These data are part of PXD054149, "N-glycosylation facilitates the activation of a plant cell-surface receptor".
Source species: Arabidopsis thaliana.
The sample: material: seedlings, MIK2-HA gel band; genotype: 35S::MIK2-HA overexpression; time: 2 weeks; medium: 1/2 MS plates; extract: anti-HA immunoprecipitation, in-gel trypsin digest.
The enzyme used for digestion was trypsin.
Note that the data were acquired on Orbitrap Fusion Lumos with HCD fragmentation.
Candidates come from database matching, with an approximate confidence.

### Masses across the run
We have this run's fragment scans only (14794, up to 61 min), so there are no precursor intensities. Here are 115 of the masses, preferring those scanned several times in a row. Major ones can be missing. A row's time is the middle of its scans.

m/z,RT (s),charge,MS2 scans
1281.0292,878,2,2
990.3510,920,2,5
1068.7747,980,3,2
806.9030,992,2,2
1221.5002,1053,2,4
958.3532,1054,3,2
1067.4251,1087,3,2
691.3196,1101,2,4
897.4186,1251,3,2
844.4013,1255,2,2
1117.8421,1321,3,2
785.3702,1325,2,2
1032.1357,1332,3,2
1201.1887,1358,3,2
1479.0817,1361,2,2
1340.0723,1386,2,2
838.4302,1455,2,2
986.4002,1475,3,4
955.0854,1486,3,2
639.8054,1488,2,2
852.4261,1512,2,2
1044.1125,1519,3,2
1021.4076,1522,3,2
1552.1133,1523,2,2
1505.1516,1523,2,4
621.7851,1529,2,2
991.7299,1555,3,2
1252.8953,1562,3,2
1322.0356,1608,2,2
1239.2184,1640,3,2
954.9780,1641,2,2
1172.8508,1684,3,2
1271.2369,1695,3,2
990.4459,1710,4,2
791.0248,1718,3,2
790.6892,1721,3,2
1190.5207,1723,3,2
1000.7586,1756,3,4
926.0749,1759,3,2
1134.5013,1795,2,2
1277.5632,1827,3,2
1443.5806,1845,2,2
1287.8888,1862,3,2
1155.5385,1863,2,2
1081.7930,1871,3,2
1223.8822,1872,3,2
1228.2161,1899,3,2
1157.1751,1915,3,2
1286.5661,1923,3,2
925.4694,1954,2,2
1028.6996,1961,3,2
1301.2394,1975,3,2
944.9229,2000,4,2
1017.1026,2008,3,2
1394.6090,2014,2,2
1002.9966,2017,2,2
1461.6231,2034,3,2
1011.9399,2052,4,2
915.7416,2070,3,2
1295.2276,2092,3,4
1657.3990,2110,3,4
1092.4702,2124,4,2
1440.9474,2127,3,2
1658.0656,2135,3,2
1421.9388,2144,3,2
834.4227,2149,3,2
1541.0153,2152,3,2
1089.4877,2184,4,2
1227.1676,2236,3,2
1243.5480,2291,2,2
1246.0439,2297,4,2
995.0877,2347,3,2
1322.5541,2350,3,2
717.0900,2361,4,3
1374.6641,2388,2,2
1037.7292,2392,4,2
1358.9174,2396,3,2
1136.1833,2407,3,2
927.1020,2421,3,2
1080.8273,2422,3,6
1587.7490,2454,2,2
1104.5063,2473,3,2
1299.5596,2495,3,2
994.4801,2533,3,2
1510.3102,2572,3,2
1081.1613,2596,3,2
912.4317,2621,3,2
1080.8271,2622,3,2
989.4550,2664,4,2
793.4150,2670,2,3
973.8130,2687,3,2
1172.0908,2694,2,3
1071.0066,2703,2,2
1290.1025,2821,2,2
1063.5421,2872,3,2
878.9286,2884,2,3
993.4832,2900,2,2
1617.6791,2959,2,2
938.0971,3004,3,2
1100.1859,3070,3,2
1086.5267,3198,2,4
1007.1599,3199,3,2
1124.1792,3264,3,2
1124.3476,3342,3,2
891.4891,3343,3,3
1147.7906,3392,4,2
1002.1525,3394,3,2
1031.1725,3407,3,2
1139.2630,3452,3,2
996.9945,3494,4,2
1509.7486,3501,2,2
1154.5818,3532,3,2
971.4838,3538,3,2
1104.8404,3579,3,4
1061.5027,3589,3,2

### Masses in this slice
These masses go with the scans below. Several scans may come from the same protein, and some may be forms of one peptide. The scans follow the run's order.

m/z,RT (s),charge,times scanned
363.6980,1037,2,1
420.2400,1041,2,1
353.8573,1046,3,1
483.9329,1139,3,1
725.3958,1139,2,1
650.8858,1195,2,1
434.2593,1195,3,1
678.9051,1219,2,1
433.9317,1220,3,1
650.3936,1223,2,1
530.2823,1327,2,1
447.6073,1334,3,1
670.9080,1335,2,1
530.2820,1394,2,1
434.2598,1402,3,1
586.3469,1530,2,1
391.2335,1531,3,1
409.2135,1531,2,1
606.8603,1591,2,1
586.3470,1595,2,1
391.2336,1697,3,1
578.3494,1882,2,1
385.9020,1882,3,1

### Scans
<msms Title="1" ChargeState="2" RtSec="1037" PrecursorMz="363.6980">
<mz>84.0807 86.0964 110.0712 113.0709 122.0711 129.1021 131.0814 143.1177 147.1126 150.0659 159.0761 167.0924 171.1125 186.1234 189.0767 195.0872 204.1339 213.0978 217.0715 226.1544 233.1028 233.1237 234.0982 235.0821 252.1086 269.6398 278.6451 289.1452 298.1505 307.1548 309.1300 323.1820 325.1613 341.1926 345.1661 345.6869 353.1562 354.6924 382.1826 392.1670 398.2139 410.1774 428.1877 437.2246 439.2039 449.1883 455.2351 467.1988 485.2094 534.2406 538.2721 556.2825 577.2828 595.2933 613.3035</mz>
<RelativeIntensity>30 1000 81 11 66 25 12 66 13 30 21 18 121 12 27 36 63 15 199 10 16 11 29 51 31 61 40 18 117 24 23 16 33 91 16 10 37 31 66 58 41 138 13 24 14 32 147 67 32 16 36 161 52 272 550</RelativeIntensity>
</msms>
Assignments:
  86.10 Imm-L/I
  613.30 y7
  595.29 y7-H2O
  556.28 y6
  455.24 y5
  171.11 b2
  298.15 y7-H2O^2
  341.19 y3
  110.07 Imm-H
  143.12 a2
  204.13 y2
  269.64 y6-H2O^2
  398.21 y4
  278.65 y6^2
  353.16 internal TGGH
  538.27 y6-H2O
  195.09 internal GH
  252.11 internal GGH
  354.69 prec-H2O^2
  84.08 Imm-K-NH3
  129.10 y1-H2O
  307.15 y7^2
  309.13 internal GGHG
  159.08 internal GT
  167.09 internal GH-CO
  323.18 y3-H2O
  147.11 y1
  131.08 internal GT-CO
  186.12 y2-H2O
Suggested sequence: IGTGGHGK, probability 0.99

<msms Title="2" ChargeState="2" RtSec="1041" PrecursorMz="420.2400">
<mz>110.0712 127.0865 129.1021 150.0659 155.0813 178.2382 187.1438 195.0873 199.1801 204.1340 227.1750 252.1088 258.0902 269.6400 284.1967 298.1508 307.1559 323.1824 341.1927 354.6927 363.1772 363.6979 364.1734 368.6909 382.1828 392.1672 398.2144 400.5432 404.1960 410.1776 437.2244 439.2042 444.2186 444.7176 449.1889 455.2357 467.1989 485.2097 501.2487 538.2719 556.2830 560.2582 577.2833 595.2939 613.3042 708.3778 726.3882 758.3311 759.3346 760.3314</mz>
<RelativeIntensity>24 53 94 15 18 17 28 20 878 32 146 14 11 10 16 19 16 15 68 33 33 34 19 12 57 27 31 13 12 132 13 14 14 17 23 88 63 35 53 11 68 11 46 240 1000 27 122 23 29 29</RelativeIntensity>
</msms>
Against scan 1, this peptide measures about 113.08 Da heavier. The peaks in common include scan 1's y2, y3, y4, y5, y6, y7 and y7^2. Shifted by that mass: scan 1's b2 to 284.20 (b3 here).
Assignments:
  613.30 y7
  199.18 a2
  595.29 y7-H2O
  227.18 b2
  726.39 y8
  129.10 y1-H2O
  455.24 y5
  341.19 y3
  556.28 y6
  363.70 y8^2
  354.69 y8-H2O^2
  204.13 y2
  398.21 y4
  708.38 y8-H2O
  110.07 Imm-H
  195.09 internal GH
  298.15 y7-H2O^2
  284.20 b3
  307.16 y7^2
  323.18 y3-H2O
  252.11 internal GGH
  538.27 y6-H2O
  269.64 y6-H2O^2
Suggested sequence: LIGTGGHGK, probability 0.99

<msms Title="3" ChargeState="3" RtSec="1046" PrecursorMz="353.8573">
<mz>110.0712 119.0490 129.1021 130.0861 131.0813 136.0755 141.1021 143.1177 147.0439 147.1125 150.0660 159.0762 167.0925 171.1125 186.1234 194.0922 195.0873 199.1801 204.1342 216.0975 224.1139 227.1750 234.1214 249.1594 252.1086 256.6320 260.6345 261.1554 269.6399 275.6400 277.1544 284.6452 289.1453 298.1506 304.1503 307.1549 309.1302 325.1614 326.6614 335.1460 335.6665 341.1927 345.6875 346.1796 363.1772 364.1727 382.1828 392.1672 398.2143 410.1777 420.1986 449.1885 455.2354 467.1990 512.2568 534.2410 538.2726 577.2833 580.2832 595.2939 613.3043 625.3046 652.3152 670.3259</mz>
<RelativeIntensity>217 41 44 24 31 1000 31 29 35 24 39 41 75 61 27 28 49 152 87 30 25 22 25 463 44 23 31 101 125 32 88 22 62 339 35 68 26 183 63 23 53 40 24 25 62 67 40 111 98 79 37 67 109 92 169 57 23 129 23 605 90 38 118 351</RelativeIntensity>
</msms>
Assignments:
  136.08 Imm-Y
  595.29 y6-H2O
  249.16 a2
  670.33 y7
  298.15 y6-H2O^2
  110.07 Imm-H
  512.26 y5
  199.18 internal LI-CO
  652.32 y7-H2O
  455.24 y4
  398.21 y3
  613.30 y6
  277.15 b2
  204.13 y2
  410.18 internal TGGH[Carbamidomethyl]
  307.15 y6^2
  326.66 y7-H2O^2
  171.11 internal IG
  335.67 y7^2
  252.11 internal GH[Carbamidomethyl]
  129.10 y1-H2O
  159.08 internal GT
  131.08 internal GT-CO
  216.10 internal GTG
  143.12 internal IG-CO
  186.12 y2-H2O
  309.13 internal GGH[Carbamidomethyl]
  224.11 y7^3
  147.11 y1
  130.09 y1-NH3
  256.63 y5^2
  227.18 internal LI
Suggested sequence: YLIGTGGH[Carbamidomethyl]GK, probability 0.70

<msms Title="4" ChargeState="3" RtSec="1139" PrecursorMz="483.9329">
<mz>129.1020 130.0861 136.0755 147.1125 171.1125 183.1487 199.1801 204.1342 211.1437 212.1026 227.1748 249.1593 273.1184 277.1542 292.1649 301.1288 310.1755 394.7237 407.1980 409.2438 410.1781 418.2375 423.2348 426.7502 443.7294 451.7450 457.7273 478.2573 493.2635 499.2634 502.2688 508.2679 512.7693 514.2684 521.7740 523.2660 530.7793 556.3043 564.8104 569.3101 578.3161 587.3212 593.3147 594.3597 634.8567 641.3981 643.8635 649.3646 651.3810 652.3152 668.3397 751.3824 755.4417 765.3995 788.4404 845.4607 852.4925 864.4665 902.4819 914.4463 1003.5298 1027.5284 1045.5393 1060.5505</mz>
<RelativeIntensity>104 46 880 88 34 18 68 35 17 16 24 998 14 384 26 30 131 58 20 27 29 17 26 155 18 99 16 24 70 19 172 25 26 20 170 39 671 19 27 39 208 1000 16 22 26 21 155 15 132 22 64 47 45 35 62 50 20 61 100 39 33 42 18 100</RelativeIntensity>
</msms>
Assignments:
  587.32 y11^2
  249.16 a2
  136.08 Imm-Y
  530.78 y10^2
  277.15 b2
  578.32 y11-H2O^2
  502.27 y9^2
  521.77 y10-H2O^2
  643.86 y12^2
  651.38 y5
  310.18 y2
  129.10 y1-H2O
  1060.55 y10
  902.48 y8
  451.75 y8^2
  147.11 y1
  493.26 y9-H2O^2
  199.18 internal LI-CO
  788.44 y6
  394.72 y6^2
  845.46 y7
  130.09 y1-NH3
  171.11 internal IG
  1003.53 y9
  409.24 y3
  423.23 y7^2
  292.16 y2-H2O
  634.86 y12-H2O^2
  227.17 internal LI
  478.26 prec-NH3^3
  594.36 y4
  273.12 internal GTGG
Suggested sequence: YLIGTGGHGK[Carbamidomethyl]VYK, probability 0.90

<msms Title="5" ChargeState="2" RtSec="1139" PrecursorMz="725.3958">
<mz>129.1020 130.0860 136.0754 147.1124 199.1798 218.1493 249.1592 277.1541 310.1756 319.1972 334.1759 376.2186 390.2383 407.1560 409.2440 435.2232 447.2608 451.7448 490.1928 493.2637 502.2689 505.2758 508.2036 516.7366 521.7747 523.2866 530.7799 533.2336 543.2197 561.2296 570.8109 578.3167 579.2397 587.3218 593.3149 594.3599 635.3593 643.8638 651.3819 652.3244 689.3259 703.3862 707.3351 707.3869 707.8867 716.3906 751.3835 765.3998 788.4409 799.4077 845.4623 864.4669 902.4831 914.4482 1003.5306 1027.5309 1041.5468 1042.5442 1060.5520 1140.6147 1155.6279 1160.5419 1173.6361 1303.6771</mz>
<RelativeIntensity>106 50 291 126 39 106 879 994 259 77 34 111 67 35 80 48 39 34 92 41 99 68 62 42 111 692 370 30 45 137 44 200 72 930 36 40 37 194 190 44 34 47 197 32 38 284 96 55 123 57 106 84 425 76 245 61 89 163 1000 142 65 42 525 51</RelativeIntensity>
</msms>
Same neutral mass as scan 4, in a different charge state and at about the same time. The peaks in common include that scan's y8, y8^2, y9, y9^2, y10, y10^2, y11^2 and y12^2.
Assignments:
  1060.55 y10
  277.15 b2
  587.32 y11^2
  249.16 a2
  1173.64 y11
  902.48 y8
  530.78 y10^2
  136.08 Imm-Y
  716.39 prec-H2O^2
  310.18 y2
  1003.53 y9
  578.32 y11-H2O^2
  643.86 y12^2
  651.38 y5
  1042.54 y10-H2O
  1140.61 b11
  147.11 y1
  788.44 y6
  521.77 y10-H2O^2
  129.10 y1-H2O
  845.46 y7
  502.27 y9^2
  1041.55 b10
  409.24 y3
  505.28 internal GK[Carbamidomethyl]VY
  390.24 b3
  1155.63 y11-H2O
  799.41 b8
  1303.68 b12
  130.09 y1-NH3
  570.81 b11^2
  493.26 y9-H2O^2
  594.36 y4
  447.26 b4
  451.74 y8^2
Suggested sequence: YLIGTGGHGK[Carbamidomethyl]VYK, probability 0.90

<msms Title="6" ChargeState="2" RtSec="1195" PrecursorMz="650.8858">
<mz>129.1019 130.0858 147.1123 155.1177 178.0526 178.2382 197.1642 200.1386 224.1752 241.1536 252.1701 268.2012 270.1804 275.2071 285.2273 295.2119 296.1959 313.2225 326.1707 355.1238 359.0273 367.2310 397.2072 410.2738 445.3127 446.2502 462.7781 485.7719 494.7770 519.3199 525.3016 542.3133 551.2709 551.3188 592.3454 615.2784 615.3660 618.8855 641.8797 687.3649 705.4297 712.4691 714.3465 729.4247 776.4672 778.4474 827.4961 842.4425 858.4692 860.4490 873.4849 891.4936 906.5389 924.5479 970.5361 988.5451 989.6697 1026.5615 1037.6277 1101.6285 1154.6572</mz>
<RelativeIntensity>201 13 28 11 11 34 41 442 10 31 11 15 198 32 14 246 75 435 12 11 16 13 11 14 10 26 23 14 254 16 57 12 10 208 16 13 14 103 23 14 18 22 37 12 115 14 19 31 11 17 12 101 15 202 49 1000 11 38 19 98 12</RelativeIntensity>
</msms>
Assignments:
  988.55 y9
  200.14 b2
  313.22 b3
  494.78 y9^2
  295.21 b3-H2O
  551.32 y10^2
  924.55 y9-CH4SO
  129.10 y1-H2O
  776.47 y7
  618.89 prec-CH4SO^2
  891.49 y8
  1101.63 y10
  296.20 b3-NH3
  525.30 b5
  1026.56 b10
  275.21 y2
  147.11 y1
  446.25 y8^2
  462.78 y9-CH4SO^2
  641.88 prec-H2O^2
  712.47 y7-CH4SO
  827.50 y8-CH4SO
  1037.63 y10-CH4SO
  705.43 y6
  592.35 y5
  519.32 y10-CH4SO^2
  285.23 a3
  615.37 y11^2
  410.27 b4
  130.09 y1-NH3
  615.28 internal PN[Deamidated]AIM[Oxidation]A
  1154.66 b11
  326.17 internal LPN[Deamidated]
  397.21 internal LPN[Deamidated]A
  445.31 y4
Suggested sequence: AKLPN[Deamidated]AIM[Oxidation]AVKK, probability 0.99

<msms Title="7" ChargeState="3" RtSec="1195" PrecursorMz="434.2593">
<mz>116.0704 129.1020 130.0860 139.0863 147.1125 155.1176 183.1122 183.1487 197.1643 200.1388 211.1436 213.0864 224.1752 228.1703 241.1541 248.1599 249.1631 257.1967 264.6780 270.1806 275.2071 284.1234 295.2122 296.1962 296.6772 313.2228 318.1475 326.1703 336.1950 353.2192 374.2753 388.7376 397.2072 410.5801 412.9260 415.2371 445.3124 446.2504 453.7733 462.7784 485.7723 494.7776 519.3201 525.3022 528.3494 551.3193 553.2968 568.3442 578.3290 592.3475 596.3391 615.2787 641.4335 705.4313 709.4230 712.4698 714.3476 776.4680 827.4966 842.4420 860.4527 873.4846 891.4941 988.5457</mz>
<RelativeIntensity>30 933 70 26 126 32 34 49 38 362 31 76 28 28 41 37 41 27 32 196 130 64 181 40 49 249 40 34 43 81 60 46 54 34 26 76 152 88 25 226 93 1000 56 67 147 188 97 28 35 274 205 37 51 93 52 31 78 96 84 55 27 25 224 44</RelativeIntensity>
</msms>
Same neutral mass as scan 6, in a different charge state and at about the same time. Recurring here: scan 6's y5, y6, y7, y8, y8^2, y9, y9^2 and y10^2.
Assignments:
  494.78 y9^2
  129.10 y1-H2O
  200.14 b2
  592.35 y5
  313.22 b3
  462.78 y9-CH4SO^2
  891.49 y8
  596.34 b6
  551.32 y10^2
  295.21 b3-H2O
  445.31 y4
  528.35 y5-CH4SO
  275.21 y2
  147.11 y1
  776.47 y7
  705.43 y6
  446.25 y8^2
  827.50 y8-CH4SO
  353.22 y6^2
  213.09 internal PN[Deamidated]
  130.09 y1-NH3
  525.30 b5
  284.12 internal PN[Deamidated]A
  374.28 y3
  519.32 y10-CH4SO^2
  397.21 internal LPN[Deamidated]A
  709.42 b7
  641.43 y6-CH4SO
  183.15 internal LP-CO
  296.68 y5^2
  388.74 y7^2
  988.55 y9
  318.15 internal M[Oxidation]AV
  296.20 b3-NH3
  615.28 internal PN[Deamidated]AIM[Oxidation]A
  578.33 b6-H2O
  183.11 b2-NH3
  410.58 y11^3
  326.17 internal LPN[Deamidated]
  264.68 y5-CH4SO^2
  211.14 internal LP
  712.47 y7-CH4SO
  568.34 a6
  228.17 internal VK
  257.20 y2-H2O
  412.93 prec-CH4SO^3
Suggested sequence: AKLPN[Deamidated]AIM[Oxidation]AVKK, probability 0.99

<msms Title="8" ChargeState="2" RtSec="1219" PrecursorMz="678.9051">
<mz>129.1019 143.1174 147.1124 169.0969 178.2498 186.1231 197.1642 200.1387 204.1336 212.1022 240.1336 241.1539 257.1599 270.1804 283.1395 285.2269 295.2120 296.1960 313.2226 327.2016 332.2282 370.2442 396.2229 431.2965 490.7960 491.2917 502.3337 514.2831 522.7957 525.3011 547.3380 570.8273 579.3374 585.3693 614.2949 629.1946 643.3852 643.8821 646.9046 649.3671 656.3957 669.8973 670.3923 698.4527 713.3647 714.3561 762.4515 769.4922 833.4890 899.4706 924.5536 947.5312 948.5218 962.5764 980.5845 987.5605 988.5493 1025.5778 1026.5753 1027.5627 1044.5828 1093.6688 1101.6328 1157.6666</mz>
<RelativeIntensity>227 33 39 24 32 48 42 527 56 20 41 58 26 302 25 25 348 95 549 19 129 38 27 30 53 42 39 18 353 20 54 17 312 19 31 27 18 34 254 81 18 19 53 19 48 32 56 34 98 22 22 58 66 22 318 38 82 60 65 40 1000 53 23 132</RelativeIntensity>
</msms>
Relative to scan 6, this peptide measures about 56.04 Da heavier. Recurring here: scan 6's b2, b3 and y1. Shifted by that mass, divided by the ion's charge: scan 6's y8 to 947.53, y9 to 1044.58, y9^2 to 522.80, y10 to 1157.67, y10^2 to 579.34.
Assignments:
  1044.58 y9
  313.22 b3
  200.14 b2
  522.80 y9^2
  295.21 b3-H2O
  980.58 y9-CH4SO
  579.34 y10^2
  646.90 prec-CH4SO^2
  129.10 y1-H2O
  1157.67 y10
  332.23 y2
  833.49 y7
  296.20 b3-NH3
  649.37 y5
  1026.58 b10 iso1
  1025.58 b10
  947.53 y8
  762.45 y6
  547.34 y10-CH4SO^2
  1093.67 y10-CH4SO
  490.80 y9-CH4SO^2
  670.39 prec-NH3^2
  1027.56 y9-NH3
  147.11 y1
  502.33 y4
  769.49 y7-CH4SO
  614.29 internal PNAIM[Oxidation]A
  431.30 y3
  396.22 internal LPNA
  285.23 a3
  283.14 internal PNA
  212.10 internal PN
  669.90 prec-H2O^2
  585.37 y5-CH4SO
  698.45 y6-CH4SO
  643.39 y11^2
  514.28 y9-NH3^2
  570.83 y10-NH3^2
Suggested sequence: AKLPNAIM[Oxidation]AVK[Carbamidomethyl]K, probability 0.70; AKLPNAIM[Oxidation]AVKK[Carbamidomethyl], probability 0.05

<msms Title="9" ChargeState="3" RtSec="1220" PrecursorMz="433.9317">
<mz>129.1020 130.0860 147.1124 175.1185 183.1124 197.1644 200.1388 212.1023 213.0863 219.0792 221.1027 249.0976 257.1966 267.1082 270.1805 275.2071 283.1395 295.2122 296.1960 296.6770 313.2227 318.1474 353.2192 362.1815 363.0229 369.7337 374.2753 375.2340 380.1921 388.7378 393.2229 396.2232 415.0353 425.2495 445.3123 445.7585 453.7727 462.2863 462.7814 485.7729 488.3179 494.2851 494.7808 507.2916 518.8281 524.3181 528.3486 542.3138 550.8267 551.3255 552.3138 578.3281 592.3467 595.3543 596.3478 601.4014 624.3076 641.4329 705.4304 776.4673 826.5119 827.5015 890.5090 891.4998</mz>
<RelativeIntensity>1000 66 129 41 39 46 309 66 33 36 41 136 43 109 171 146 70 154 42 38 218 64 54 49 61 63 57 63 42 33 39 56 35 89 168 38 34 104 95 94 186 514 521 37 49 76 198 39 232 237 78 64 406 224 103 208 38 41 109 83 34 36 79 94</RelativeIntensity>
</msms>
Relative to scan 7, this peptide measures about 0.98 Da lighter. Recurring here: scan 7's y3, y4, y5, y5^2, y6, y6^2, y7 and y7^2. Shifted by that mass, divided by the ion's charge: scan 7's b5 to 524.32, b6 to 595.35, y8 to 890.51, y8^2 to 445.76, y9^2 to 494.29.
Assignments:
  129.10 y1-H2O
  494.29 y9^2
  592.35 y5
  200.14 b2
  551.33 y10^2 iso1
  550.83 y10^2
  595.35 b6
  313.22 b3
  528.35 y5-CH4SO
  445.31 y4
  295.21 b3-H2O
  275.21 y2
  147.11 y1
  705.43 y6
  462.29 y9-CH4SO^2
  485.77 y9-NH3^2
  776.47 y7
  890.51 y8
  524.32 b5
  283.14 internal PNA
  130.09 y1-NH3
  212.10 internal PN
  578.33 b6-NH3
  318.15 internal M[Oxidation]AV
  374.28 y3
  396.22 internal LPNA
  353.22 y6^2
  518.83 y10-CH4SO^2
  257.20 y2-H2O
  296.20 b3-NH3
  641.43 y6-CH4SO
  183.11 b2-NH3
  542.31 y10-NH3^2
  296.68 y5^2
  445.76 y8^2
  507.29 b5-NH3
  219.08 internal M[Oxidation]A
  826.51 y8-CH4SO
  388.74 y7^2
Suggested sequence: AKLPNAIM[Oxidation]AVKK, probability 0.99

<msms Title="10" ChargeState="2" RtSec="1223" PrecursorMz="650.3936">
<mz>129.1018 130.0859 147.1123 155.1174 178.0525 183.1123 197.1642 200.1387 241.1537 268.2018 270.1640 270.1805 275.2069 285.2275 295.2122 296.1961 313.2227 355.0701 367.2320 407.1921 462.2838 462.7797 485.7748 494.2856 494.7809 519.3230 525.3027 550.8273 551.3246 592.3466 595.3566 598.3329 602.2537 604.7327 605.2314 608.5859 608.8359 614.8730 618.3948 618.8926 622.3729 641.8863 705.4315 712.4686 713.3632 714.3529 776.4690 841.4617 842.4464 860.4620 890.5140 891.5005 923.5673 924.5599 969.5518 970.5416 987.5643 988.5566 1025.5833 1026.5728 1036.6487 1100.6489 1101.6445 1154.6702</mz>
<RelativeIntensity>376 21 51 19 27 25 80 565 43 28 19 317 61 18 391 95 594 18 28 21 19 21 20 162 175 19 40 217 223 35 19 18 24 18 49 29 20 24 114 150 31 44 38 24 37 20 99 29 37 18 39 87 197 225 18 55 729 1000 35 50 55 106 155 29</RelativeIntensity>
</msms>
Same neutral mass as scan 9, at another charge and at about the same time. Recurring here: scan 9's y1, y2, y5, y6, y7, y8, y9^2 and y10^2.
Assignments:
  987.56 y9
  313.22 b3
  200.14 b2
  295.21 b3-H2O
  129.10 y1-H2O
  551.32 y10^2 iso1
  550.83 y10^2
  923.57 y9-CH4SO
  494.29 y9^2
  618.89 prec-CH4SO^2 iso1
  618.39 prec-CH4SO^2
  1100.65 y10
  776.47 y7
  296.20 b3-NH3
  275.21 y2
  970.54 y9-NH3
  1036.65 y10-CH4SO
  147.11 y1
  641.89 prec-NH3^2
  890.51 y8
  705.43 y6
  1025.58 b10
  592.35 y5
  183.11 b2-NH3
  712.47 y7-CH4SO
  614.87 y11^2
  130.09 y1-NH3
  485.77 y9-NH3^2
  462.28 y9-CH4SO^2
  595.36 b6
  285.23 a3
Suggested sequence: AKLPNAIM[Oxidation]AVKK, probability 0.99

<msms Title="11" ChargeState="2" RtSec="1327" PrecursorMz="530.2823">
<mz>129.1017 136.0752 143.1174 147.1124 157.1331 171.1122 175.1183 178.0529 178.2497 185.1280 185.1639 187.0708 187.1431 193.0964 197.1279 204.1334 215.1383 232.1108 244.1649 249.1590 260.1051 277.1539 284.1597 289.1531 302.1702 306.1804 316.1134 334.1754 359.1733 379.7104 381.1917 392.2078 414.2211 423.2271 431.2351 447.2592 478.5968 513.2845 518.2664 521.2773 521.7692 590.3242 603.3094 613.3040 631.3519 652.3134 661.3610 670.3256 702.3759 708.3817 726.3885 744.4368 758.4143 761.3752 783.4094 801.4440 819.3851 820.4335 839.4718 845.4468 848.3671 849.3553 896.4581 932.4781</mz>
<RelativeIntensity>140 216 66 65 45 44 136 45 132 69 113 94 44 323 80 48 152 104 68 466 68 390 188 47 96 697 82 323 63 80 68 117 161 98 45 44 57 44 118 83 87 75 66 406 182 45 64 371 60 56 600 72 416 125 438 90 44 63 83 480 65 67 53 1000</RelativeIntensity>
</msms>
Against scan 4, this peptide measures about 390.23 Da lighter. Shared peaks include that scan's b2 and y1. Shifted by that mass, divided by the ion's charge: scan 4's y4 to 204.13 (y2 here), y9 to 613.30 (y6 here), y10 to 670.33 (y7 here), y11^2 to 392.21 (y8^2 here).
Assignments:
  249.16 a2
  783.41 y8
  613.30 y6
  277.15 b2
  670.33 y7
  136.08 Imm-Y
  129.10 y1-H2O
  392.21 y8^2
  521.77 prec-NH3^2
  521.28 prec-H2O^2
  147.11 y1
  204.13 y2
  652.31 y7-H2O
  447.26 b4
Suggested sequence: YLIGTGGH[Carbamidomethyl]GK, probability 0.70

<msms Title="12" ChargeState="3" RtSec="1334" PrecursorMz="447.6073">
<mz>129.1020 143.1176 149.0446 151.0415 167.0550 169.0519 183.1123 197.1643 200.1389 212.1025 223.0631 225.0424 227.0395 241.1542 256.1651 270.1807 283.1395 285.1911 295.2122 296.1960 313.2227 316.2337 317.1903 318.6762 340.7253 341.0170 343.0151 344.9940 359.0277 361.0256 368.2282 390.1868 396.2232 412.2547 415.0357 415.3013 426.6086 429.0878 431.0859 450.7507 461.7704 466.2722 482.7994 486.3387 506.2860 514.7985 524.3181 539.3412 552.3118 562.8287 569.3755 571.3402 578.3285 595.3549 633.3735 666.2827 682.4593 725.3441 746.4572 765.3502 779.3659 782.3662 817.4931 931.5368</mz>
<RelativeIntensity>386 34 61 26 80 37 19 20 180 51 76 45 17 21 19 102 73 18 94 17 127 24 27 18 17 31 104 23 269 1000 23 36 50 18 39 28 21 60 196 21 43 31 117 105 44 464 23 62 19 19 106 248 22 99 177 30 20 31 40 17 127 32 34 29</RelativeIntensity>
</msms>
Assignments:
  514.80 y9^2
  129.10 y1-H2O
  571.34 y10^2
  200.14 b2
  633.37 y5
  313.22 b3
  595.35 b6
  295.21 b3-H2O
  283.14 internal PNA
  396.22 internal LPNA
  506.29 y9-NH3^2
  746.46 y6
  817.49 y7
  466.27 y8^2
  931.54 y8
  317.19 y5^2
  524.32 b5
  578.33 b6-NH3
  183.11 b2-NH3
  562.83 y10-NH3^2
  296.20 b3-NH3
Suggested sequence: AKLPNAIM[Carbamidomethyl]AVKK, probability 0.50; AKLPNAIMAVK[Carbamidomethyl]K, probability 0.25

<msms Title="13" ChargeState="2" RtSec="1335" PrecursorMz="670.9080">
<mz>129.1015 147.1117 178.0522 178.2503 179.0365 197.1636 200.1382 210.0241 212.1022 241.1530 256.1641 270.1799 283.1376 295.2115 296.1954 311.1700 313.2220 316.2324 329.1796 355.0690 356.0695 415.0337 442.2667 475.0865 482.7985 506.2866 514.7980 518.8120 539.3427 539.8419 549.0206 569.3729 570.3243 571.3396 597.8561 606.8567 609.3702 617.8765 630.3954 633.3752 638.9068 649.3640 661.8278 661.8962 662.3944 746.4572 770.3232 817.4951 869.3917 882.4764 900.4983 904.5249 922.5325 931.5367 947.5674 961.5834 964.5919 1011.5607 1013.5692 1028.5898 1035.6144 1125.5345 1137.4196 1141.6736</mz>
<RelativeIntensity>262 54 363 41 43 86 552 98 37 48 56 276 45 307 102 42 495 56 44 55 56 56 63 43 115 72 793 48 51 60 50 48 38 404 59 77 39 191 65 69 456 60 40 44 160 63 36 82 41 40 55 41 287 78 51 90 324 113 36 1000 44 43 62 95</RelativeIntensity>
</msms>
Assignments:
  1028.59 y9
  514.80 y9^2
  200.14 b2
  313.22 b3
  571.34 y10^2
  295.21 b3-H2O
  129.10 y1-H2O
  662.39 prec-NH3^2
  1011.56 y9-NH3
  296.20 b3-NH3
  1141.67 y10
  817.50 y7
  931.54 y8
  506.29 y9-NH3^2
  633.38 y5
  746.46 y6
  597.86 b11^2
  147.11 y1
  283.14 internal PNA
  661.90 prec-H2O^2
  212.10 internal PN
Suggested sequence: AKLPNAIM[Carbamidomethyl]AVKK, probability 0.45; AKLPNAIMAVK[Carbamidomethyl]K, probability 0.30

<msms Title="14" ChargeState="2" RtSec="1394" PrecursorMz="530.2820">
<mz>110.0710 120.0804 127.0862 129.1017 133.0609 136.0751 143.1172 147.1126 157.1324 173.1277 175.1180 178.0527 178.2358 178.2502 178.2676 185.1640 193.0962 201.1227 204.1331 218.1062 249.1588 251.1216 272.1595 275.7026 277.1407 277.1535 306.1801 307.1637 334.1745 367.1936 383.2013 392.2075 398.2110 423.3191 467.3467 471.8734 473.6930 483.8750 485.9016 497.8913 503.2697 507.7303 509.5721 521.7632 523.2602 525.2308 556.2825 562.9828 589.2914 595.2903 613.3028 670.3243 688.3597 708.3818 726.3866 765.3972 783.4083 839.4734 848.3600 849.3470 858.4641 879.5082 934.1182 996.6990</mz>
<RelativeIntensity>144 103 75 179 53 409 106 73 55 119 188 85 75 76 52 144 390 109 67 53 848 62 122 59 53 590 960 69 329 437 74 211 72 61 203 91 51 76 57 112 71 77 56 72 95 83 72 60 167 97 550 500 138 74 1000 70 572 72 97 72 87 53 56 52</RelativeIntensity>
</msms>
Against scan 4, this peptide measures about 390.23 Da lighter. Recurring here: scan 4's b2 and y1. Shifted by that mass, divided by the ion's charge: scan 4's y4 to 204.13 (y2 here), y6 to 398.21 (y3 here), y9 to 613.30 (y6 here), y10 to 670.32 (y7 here), y11^2 to 392.21 (y8^2 here).
Assignments:
  249.16 a2
  277.15 b2
  783.41 y8
  613.30 y6
  670.32 y7
  136.08 Imm-Y
  392.21 y8^2
  129.10 y1-H2O
  110.07 Imm-H
  272.16 internal IGT
  595.29 y6-H2O
  383.20 y8-H2O^2
  147.11 y1
  521.76 prec-NH3^2
  398.21 y3
  765.40 y8-H2O
  204.13 y2
Suggested sequence: YLIGTGGH[Carbamidomethyl]GK, probability 0.60

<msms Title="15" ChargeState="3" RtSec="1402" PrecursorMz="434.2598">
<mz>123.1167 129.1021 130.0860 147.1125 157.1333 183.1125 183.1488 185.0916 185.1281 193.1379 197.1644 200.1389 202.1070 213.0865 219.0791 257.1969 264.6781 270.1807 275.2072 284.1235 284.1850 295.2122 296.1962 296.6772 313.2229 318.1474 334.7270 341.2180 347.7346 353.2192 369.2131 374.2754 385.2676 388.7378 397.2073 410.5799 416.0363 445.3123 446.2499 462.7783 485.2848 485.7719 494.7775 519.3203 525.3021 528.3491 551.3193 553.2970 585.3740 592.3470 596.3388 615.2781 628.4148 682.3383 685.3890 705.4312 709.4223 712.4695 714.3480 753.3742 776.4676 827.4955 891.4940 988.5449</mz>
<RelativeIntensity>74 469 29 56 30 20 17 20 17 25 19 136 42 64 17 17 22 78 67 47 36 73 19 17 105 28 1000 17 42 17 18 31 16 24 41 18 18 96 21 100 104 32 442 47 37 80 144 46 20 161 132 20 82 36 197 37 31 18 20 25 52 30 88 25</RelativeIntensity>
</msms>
The same neutral mass as scan 6, in a different charge state, but 3 min later. The peaks in common include that scan's y5, y6, y7, y8, y8^2, y9, y9^2 and y10^2.
Assignments:
  129.10 y1-H2O
  494.78 y9^2
  592.35 y5
  551.32 y10^2
  200.14 b2
  596.34 b6
  313.22 b3
  462.78 y9-CH4SO^2
  445.31 y4
  891.49 y8
  528.35 y5-CH4SO
  295.21 b3-H2O
  275.21 y2
  147.11 y1
  776.47 y7
  519.32 y10-CH4SO^2
  284.12 internal PN[Deamidated]A
  397.21 internal LPN[Deamidated]A
  705.43 y6
  525.30 b5
  709.42 b7
  374.28 y3
  827.50 y8-CH4SO
  130.09 y1-NH3
  318.15 internal M[Oxidation]AV
  988.54 y9
  388.74 y7^2
  264.68 y5-CH4SO^2
  446.25 y8^2
  183.11 b2-NH3
  615.28 internal PN[Deamidated]AIM[Oxidation]A
  296.20 b3-NH3
  712.47 y7-CH4SO
  410.58 y11^3
  296.68 y5^2
  353.22 y6^2
  257.20 y2-H2O
Suggested sequence: AKLPN[Deamidated]AIM[Oxidation]AVKK, probability 0.99

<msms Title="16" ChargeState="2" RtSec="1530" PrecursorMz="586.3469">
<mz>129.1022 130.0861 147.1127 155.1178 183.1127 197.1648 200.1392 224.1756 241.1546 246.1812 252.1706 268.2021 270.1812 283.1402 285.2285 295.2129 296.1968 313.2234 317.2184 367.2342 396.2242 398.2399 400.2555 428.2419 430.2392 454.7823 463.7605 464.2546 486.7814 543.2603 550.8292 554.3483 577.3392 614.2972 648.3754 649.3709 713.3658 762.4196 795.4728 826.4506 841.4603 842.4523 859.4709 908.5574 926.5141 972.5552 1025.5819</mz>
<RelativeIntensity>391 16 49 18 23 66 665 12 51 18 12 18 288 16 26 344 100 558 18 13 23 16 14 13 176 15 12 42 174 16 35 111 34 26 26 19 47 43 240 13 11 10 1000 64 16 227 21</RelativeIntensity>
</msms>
Compared with scan 10, the neutral mass is about 128.09 Da lighter. Shared peaks include that scan's b2, b3, b10 and y1. Shifted by that mass: that scan's y5 to 464.25 (y4 here), y6 to 577.34 (y5 here), y7 to 648.38 (y6 here), y8 to 762.42 (y7 here), y9 to 859.47 (y8 here).
Assignments:
  859.47 y8
  200.14 b2
  313.22 b3
  129.10 y1-H2O
  295.21 b3-H2O
  795.47 y8-CH4SO
  972.56 y9
  430.24 y8^2
  486.78 y9^2
  554.35 prec-CH4SO^2
  296.20 b3-NH3
  908.56 y9-CH4SO
  147.11 y1
  762.42 y7
  464.25 y4
  550.83 y10^2
  577.34 y5
  648.38 y6
  614.30 internal PNAIM[Oxidation]A
  285.23 a3
  183.11 b2-NH3
  396.22 internal LPNA
  1025.58 b10
  246.18 y2
  317.22 y3
  130.09 y1-NH3
  926.51 b9
  543.26 internal PNAIM[Oxidation]
  283.14 internal PNA
  398.24 y8-CH4SO^2
  454.78 y9-CH4SO^2
  400.26 y4-CH4SO
  428.24 b8^2
  463.76 b9^2
  842.45 y8-NH3
Suggested sequence: AKLPNAIM[Oxidation]AVK, probability 0.99

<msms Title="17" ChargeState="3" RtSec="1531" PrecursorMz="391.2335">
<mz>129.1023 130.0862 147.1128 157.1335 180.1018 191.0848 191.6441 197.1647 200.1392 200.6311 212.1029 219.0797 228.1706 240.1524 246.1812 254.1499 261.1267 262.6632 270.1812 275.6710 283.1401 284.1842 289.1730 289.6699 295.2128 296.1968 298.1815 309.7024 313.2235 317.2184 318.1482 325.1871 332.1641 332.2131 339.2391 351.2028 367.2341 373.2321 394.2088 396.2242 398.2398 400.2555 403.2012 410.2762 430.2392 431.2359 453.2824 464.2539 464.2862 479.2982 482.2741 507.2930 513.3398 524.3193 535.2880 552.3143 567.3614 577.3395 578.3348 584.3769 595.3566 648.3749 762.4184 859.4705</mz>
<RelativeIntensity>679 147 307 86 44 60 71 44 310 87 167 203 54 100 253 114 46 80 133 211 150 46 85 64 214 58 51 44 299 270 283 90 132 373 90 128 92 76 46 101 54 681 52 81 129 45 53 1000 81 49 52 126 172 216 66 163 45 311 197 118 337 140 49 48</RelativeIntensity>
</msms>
The same neutral mass as scan 16, in a different charge state and at about the same time. Recurring here: that scan's y2, y3, y4, y5, y6, y7, y8 and y8^2.
Assignments:
  464.25 y4
  400.26 y4-CH4SO
  129.10 y1-H2O
  595.36 b6
  577.34 y5
  200.14 b2
  147.11 y1
  313.22 b3
  318.15 internal M[Oxidation]AV
  317.22 y3
  246.18 y2
  524.32 b5
  295.21 b3-H2O
  219.08 internal M[Oxidation]A
  578.33 b6-NH3
  513.34 y5-CH4SO
  212.10 internal PN
  283.14 internal PNA
  130.09 y1-NH3
  648.37 y6
  332.16 internal AIM[Oxidation]
  430.24 y8^2
  507.29 b5-NH3
  584.38 y6-CH4SO
  254.15 b5-NH3^2
  396.22 internal LPNA
  339.24 internal KLP
  325.19 internal LPN
  289.17 y5^2
  410.28 b4
  262.66 b5^2
  289.67 b6-NH3^2
  191.08 internal M[Oxidation]A-CO
  296.20 b3-NH3
  228.17 y2-H2O
  398.24 y8-CH4SO^2
  453.28 internal KLPN
  403.20 internal AIM[Oxidation]A
  298.18 b6^2
  762.42 y7
  859.47 y8
  261.13 internal IM[Oxidation]
  431.24 internal IM[Oxidation]AV
  567.36 a6
Suggested sequence: AKLPNAIM[Oxidation]AVK, probability 0.99

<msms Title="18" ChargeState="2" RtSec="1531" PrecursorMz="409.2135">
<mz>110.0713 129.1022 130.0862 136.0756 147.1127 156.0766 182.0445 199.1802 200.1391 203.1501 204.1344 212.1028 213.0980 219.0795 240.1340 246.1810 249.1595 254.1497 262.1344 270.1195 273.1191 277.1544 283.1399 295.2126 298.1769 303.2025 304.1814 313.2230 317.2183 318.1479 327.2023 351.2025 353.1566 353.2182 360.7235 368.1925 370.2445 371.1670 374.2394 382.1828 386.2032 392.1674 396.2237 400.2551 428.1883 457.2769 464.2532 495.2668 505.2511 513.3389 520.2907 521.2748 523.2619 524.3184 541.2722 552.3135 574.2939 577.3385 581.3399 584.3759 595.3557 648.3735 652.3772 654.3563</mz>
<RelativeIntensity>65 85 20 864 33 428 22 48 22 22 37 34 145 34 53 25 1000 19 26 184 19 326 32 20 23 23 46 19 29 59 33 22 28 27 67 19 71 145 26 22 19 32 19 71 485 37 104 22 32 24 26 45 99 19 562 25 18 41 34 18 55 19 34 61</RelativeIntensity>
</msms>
Compared with scan 4, this peptide measures about 632.36 Da lighter. The peaks in common include scan 4's b2. Shifted by that mass: that scan's y6 to 156.08 (y1 here), y7 to 213.10 (y2 here), y8 to 270.12 (y3 here), y9 to 371.17 (y4 here), y10 to 428.19 (y5 here).
Assignments:
  249.16 a2
  136.08 Imm-Y
  541.27 y6
  428.19 y5
  156.08 y1
  277.15 b2
  270.12 y3
  213.10 y2
  371.17 y4
  523.26 y6-H2O
  110.07 Imm-H
  654.36 y7
  353.16 y4-H2O
  262.13 y6-H2O^2
  273.12 internal GTGG
Suggested sequence: YLIGTGGH, probability 0.99

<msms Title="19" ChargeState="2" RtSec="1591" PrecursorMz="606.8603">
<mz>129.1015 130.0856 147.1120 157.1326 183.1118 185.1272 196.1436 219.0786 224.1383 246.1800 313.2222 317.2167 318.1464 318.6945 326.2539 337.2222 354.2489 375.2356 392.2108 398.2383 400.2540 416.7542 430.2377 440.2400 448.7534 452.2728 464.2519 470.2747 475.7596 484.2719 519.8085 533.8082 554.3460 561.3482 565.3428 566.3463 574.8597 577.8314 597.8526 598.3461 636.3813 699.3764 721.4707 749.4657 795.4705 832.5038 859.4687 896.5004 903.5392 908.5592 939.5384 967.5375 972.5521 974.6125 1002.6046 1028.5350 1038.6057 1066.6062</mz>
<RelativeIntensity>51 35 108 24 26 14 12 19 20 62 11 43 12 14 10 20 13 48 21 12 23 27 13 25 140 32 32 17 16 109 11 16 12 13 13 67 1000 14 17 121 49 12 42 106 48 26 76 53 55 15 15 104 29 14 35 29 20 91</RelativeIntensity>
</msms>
Assignments:
  448.75 b8^2
  598.35 prec-NH3^2
  484.27 b9^2
  147.11 y1
  967.54 b9
  1066.61 b10
  246.18 y2
  896.50 b8
  129.10 y1-H2O
  317.22 y3
  130.09 y1-NH3
  183.11 b2-NH3
  440.24 b8-NH3^2
  1038.61 a10
  597.85 prec-H2O^2
  475.76 b9-NH3^2
  533.81 b10^2
  939.54 a9
  313.22 b3
Suggested sequence: AKLPNAIM[Carbamidomethyl]AVK, probability 0.25

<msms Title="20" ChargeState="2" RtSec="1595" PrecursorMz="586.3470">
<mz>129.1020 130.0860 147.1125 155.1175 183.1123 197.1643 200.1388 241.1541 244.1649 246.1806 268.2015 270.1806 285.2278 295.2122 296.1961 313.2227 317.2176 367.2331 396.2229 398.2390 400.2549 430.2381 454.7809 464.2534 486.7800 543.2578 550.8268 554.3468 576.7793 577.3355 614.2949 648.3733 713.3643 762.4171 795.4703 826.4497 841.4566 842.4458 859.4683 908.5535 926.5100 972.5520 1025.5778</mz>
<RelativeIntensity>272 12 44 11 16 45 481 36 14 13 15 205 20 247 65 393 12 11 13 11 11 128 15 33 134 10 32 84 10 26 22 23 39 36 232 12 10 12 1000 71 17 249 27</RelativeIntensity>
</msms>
Same precursor as scan 16. Recurring here: scan 16's y5, y6, y7, y8, y8^2, y9, y9^2 and y10^2.
Assignments:
  859.47 y8
  200.14 b2
  313.22 b3
  129.10 y1-H2O
  972.55 y9
  295.21 b3-H2O
  795.47 y8-CH4SO
  486.78 y9^2
  430.24 y8^2
  554.35 prec-CH4SO^2
  908.55 y9-CH4SO
  296.20 b3-NH3
  147.11 y1
  762.42 y7
  464.25 y4
  550.83 y10^2
  1025.58 b10
  577.34 y5
  648.37 y6
  614.29 internal PNAIM[Oxidation]A
  285.23 a3
  926.51 b9
  183.11 b2-NH3
  454.78 y9-CH4SO^2
  396.22 internal LPNA
  246.18 y2
  130.09 y1-NH3
  842.45 y8-NH3
  317.22 y3
  398.24 y8-CH4SO^2
  400.25 y4-CH4SO
  543.26 internal PNAIM[Oxidation]
Suggested sequence: AKLPNAIM[Oxidation]AVK, probability 0.99

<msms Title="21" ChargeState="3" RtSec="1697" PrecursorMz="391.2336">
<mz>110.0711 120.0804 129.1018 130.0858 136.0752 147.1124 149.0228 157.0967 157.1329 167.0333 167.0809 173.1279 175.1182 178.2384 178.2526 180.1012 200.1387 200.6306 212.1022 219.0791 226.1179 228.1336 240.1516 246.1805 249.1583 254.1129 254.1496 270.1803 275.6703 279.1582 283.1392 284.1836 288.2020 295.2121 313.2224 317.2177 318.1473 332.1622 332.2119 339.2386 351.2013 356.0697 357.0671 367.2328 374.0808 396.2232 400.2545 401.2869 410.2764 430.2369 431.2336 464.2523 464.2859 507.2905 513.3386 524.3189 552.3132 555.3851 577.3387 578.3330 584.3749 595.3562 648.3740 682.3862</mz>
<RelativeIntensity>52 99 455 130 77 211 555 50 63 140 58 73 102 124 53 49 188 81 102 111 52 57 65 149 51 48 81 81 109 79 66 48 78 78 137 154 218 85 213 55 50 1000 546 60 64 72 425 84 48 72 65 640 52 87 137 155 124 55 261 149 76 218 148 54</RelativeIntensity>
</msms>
Same neutral mass as scan 16, at another charge, but 3 min later. Recurring here: scan 16's b3, y1, y2, y3, y4, y5, y6 and y8^2.
Assignments:
  464.25 y4
  129.10 y1-H2O
  400.25 y4-CH4SO
  577.34 y5
  318.15 internal M[Oxidation]AV
  595.36 b6
  147.11 y1
  200.14 b2
  524.32 b5
  317.22 y3
  246.18 y2
  578.33 b6-NH3
  648.37 y6
  513.34 y5-CH4SO
  313.22 b3
  130.09 y1-NH3
  507.29 b5-NH3
  332.16 internal AIM[Oxidation]
  254.15 b5-NH3^2
  295.21 b3-H2O
  584.37 y6-CH4SO
  430.24 y8^2
  396.22 internal LPNA
  283.14 internal PNA
  431.23 internal IM[Oxidation]AV
  339.24 internal KLP
  410.28 b4
Suggested sequence: AKLPNAIM[Oxidation]AVK, probability 0.99

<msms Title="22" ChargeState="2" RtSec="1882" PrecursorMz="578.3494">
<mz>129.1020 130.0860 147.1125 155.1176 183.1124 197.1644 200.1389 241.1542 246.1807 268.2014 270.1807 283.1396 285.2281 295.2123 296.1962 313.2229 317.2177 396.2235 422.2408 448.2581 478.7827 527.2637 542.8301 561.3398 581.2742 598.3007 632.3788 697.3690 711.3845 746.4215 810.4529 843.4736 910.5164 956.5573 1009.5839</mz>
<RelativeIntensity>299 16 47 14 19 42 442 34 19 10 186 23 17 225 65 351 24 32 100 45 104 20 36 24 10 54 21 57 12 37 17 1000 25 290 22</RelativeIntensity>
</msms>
Against scan 17, the neutral mass is about 15.99 Da lighter. Shared peaks include scan 17's b2, b3, y1, y2 and y3. Shifted by that mass: scan 17's y4 to 448.26, y5 to 561.34, y6 to 632.38, y7 to 746.42, y8 to 843.47.
Assignments:
  843.47 y8
  200.14 b2
  313.22 b3
  129.10 y1-H2O
  956.56 y9
  295.21 b3-H2O
  478.78 y9^2
  422.24 y8^2
  296.20 b3-NH3
  598.30 internal PNAIMA
  147.11 y1
  448.26 y4
  746.42 y7
  542.83 y10^2
  396.22 internal LPNA
  910.52 b9
  561.34 y5
  317.22 y3
  283.14 internal PNA
  1009.58 b10
  632.38 y6
  527.26 internal PNAIM
  183.11 b2-NH3
  246.18 y2
  285.23 a3
  130.09 y1-NH3
Suggested sequence: AKLPNAIMAVK, probability 0.99

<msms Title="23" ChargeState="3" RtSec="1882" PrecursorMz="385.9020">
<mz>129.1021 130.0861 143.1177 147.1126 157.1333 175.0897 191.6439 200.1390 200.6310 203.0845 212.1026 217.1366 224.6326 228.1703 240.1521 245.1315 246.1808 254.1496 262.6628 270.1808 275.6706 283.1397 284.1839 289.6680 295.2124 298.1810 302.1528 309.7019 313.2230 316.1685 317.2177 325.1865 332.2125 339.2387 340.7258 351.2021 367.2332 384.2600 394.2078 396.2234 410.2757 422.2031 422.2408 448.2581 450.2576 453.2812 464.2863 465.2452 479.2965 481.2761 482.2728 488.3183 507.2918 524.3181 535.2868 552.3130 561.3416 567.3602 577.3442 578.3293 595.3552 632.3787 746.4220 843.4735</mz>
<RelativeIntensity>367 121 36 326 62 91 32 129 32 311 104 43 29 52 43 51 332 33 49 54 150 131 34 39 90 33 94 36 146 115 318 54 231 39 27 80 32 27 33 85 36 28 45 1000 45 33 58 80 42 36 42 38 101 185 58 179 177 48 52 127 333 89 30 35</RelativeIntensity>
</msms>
Same neutral mass as scan 22, in a different charge state and at about the same time. Shared peaks include scan 22's y2, y3, y4, y5, y6, y7, y8 and y8^2.
Assignments:
  448.26 y4
  129.10 y1-H2O
  595.36 b6
  246.18 y2
  147.11 y1
  317.22 y3
  203.08 internal MA
  524.32 b5
  561.34 y5
  313.22 b3
  283.14 internal PNA
  200.14 b2
  578.33 b6-NH3
  130.09 y1-NH3
  316.17 internal AIM
  212.10 internal PN
  507.29 b5-NH3
  302.15 internal MAV
  175.09 internal MA-CO
  295.21 b3-H2O
  632.38 y6
  396.22 internal LPNA
  325.19 internal LPN
  577.34 b6-H2O
  228.17 y2-H2O
  245.13 internal IM
  262.66 b5^2
  567.36 a6
  422.24 y8^2
  217.14 internal IM-CO
  339.24 internal KLP
  289.67 b6-NH3^2
  410.28 b4
  843.47 y8
  298.18 b6^2
  453.28 internal KLPN
  254.15 b5-NH3^2
  746.42 y7
  224.63 y4^2
Suggested sequence: AKLPNAIMAVK, probability 0.99

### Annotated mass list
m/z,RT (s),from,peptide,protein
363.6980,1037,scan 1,IGTGGHGK,MIK2
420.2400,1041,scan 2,LIGTGGHGK,MIK2
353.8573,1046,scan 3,YLIGTGGH[Carbamidomethyl]GK (uncertain),"MIK2, if the peptide is right"
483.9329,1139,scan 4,YLIGTGGHGK[Carbamidomethyl]VYK,MIK2
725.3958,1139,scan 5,YLIGTGGHGK[Carbamidomethyl]VYK,MIK2
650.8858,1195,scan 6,AKLPN[Deamidated]AIM[Oxidation]AVKK,MIK2
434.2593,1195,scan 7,AKLPN[Deamidated]AIM[Oxidation]AVKK,MIK2
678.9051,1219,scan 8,AKLPNAIM[Oxidation]AVK[Carbamidomethyl]K (uncertain),"MIK2, if the peptide is right"
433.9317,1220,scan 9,AKLPNAIM[Oxidation]AVKK,MIK2
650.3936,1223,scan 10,AKLPNAIM[Oxidation]AVKK,MIK2
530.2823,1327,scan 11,YLIGTGGH[Carbamidomethyl]GK (uncertain),"MIK2, if the peptide is right"
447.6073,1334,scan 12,AKLPNAIM[Carbamidomethyl]AVKK (only a guess),"MIK2, if the peptide is right"
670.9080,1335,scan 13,AKLPNAIM[Carbamidomethyl]AVKK (only a guess),"MIK2, if the peptide is right"
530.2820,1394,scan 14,YLIGTGGH[Carbamidomethyl]GK (uncertain),"MIK2, if the peptide is right"
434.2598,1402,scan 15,AKLPN[Deamidated]AIM[Oxidation]AVKK,MIK2
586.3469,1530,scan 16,AKLPNAIM[Oxidation]AVK,MIK2
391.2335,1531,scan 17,AKLPNAIM[Oxidation]AVK,MIK2
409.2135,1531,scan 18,YLIGTGGH,MIK2
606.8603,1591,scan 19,AKLPNAIM[Carbamidomethyl]AVK (only a guess),"MIK2, if the peptide is right"
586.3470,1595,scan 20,AKLPNAIM[Oxidation]AVK,MIK2
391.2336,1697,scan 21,AKLPNAIM[Oxidation]AVK,MIK2
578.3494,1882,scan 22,AKLPNAIMAVK,MIK2
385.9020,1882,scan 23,AKLPNAIMAVK,MIK2

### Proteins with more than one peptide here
- Scans 1, 2, 4, 5, 6, 7, 9, 10, 15, 16, 17, 18, 20, 21, 22 and 23: 6 peptides of MDIS1-interacting receptor like kinase 2 (MIK2, Q8VZG8). These scans cover residues 779-803 of its 1045 residues. Scans 3, 8, 11, 12, 13, 14 and 19 may belong here too.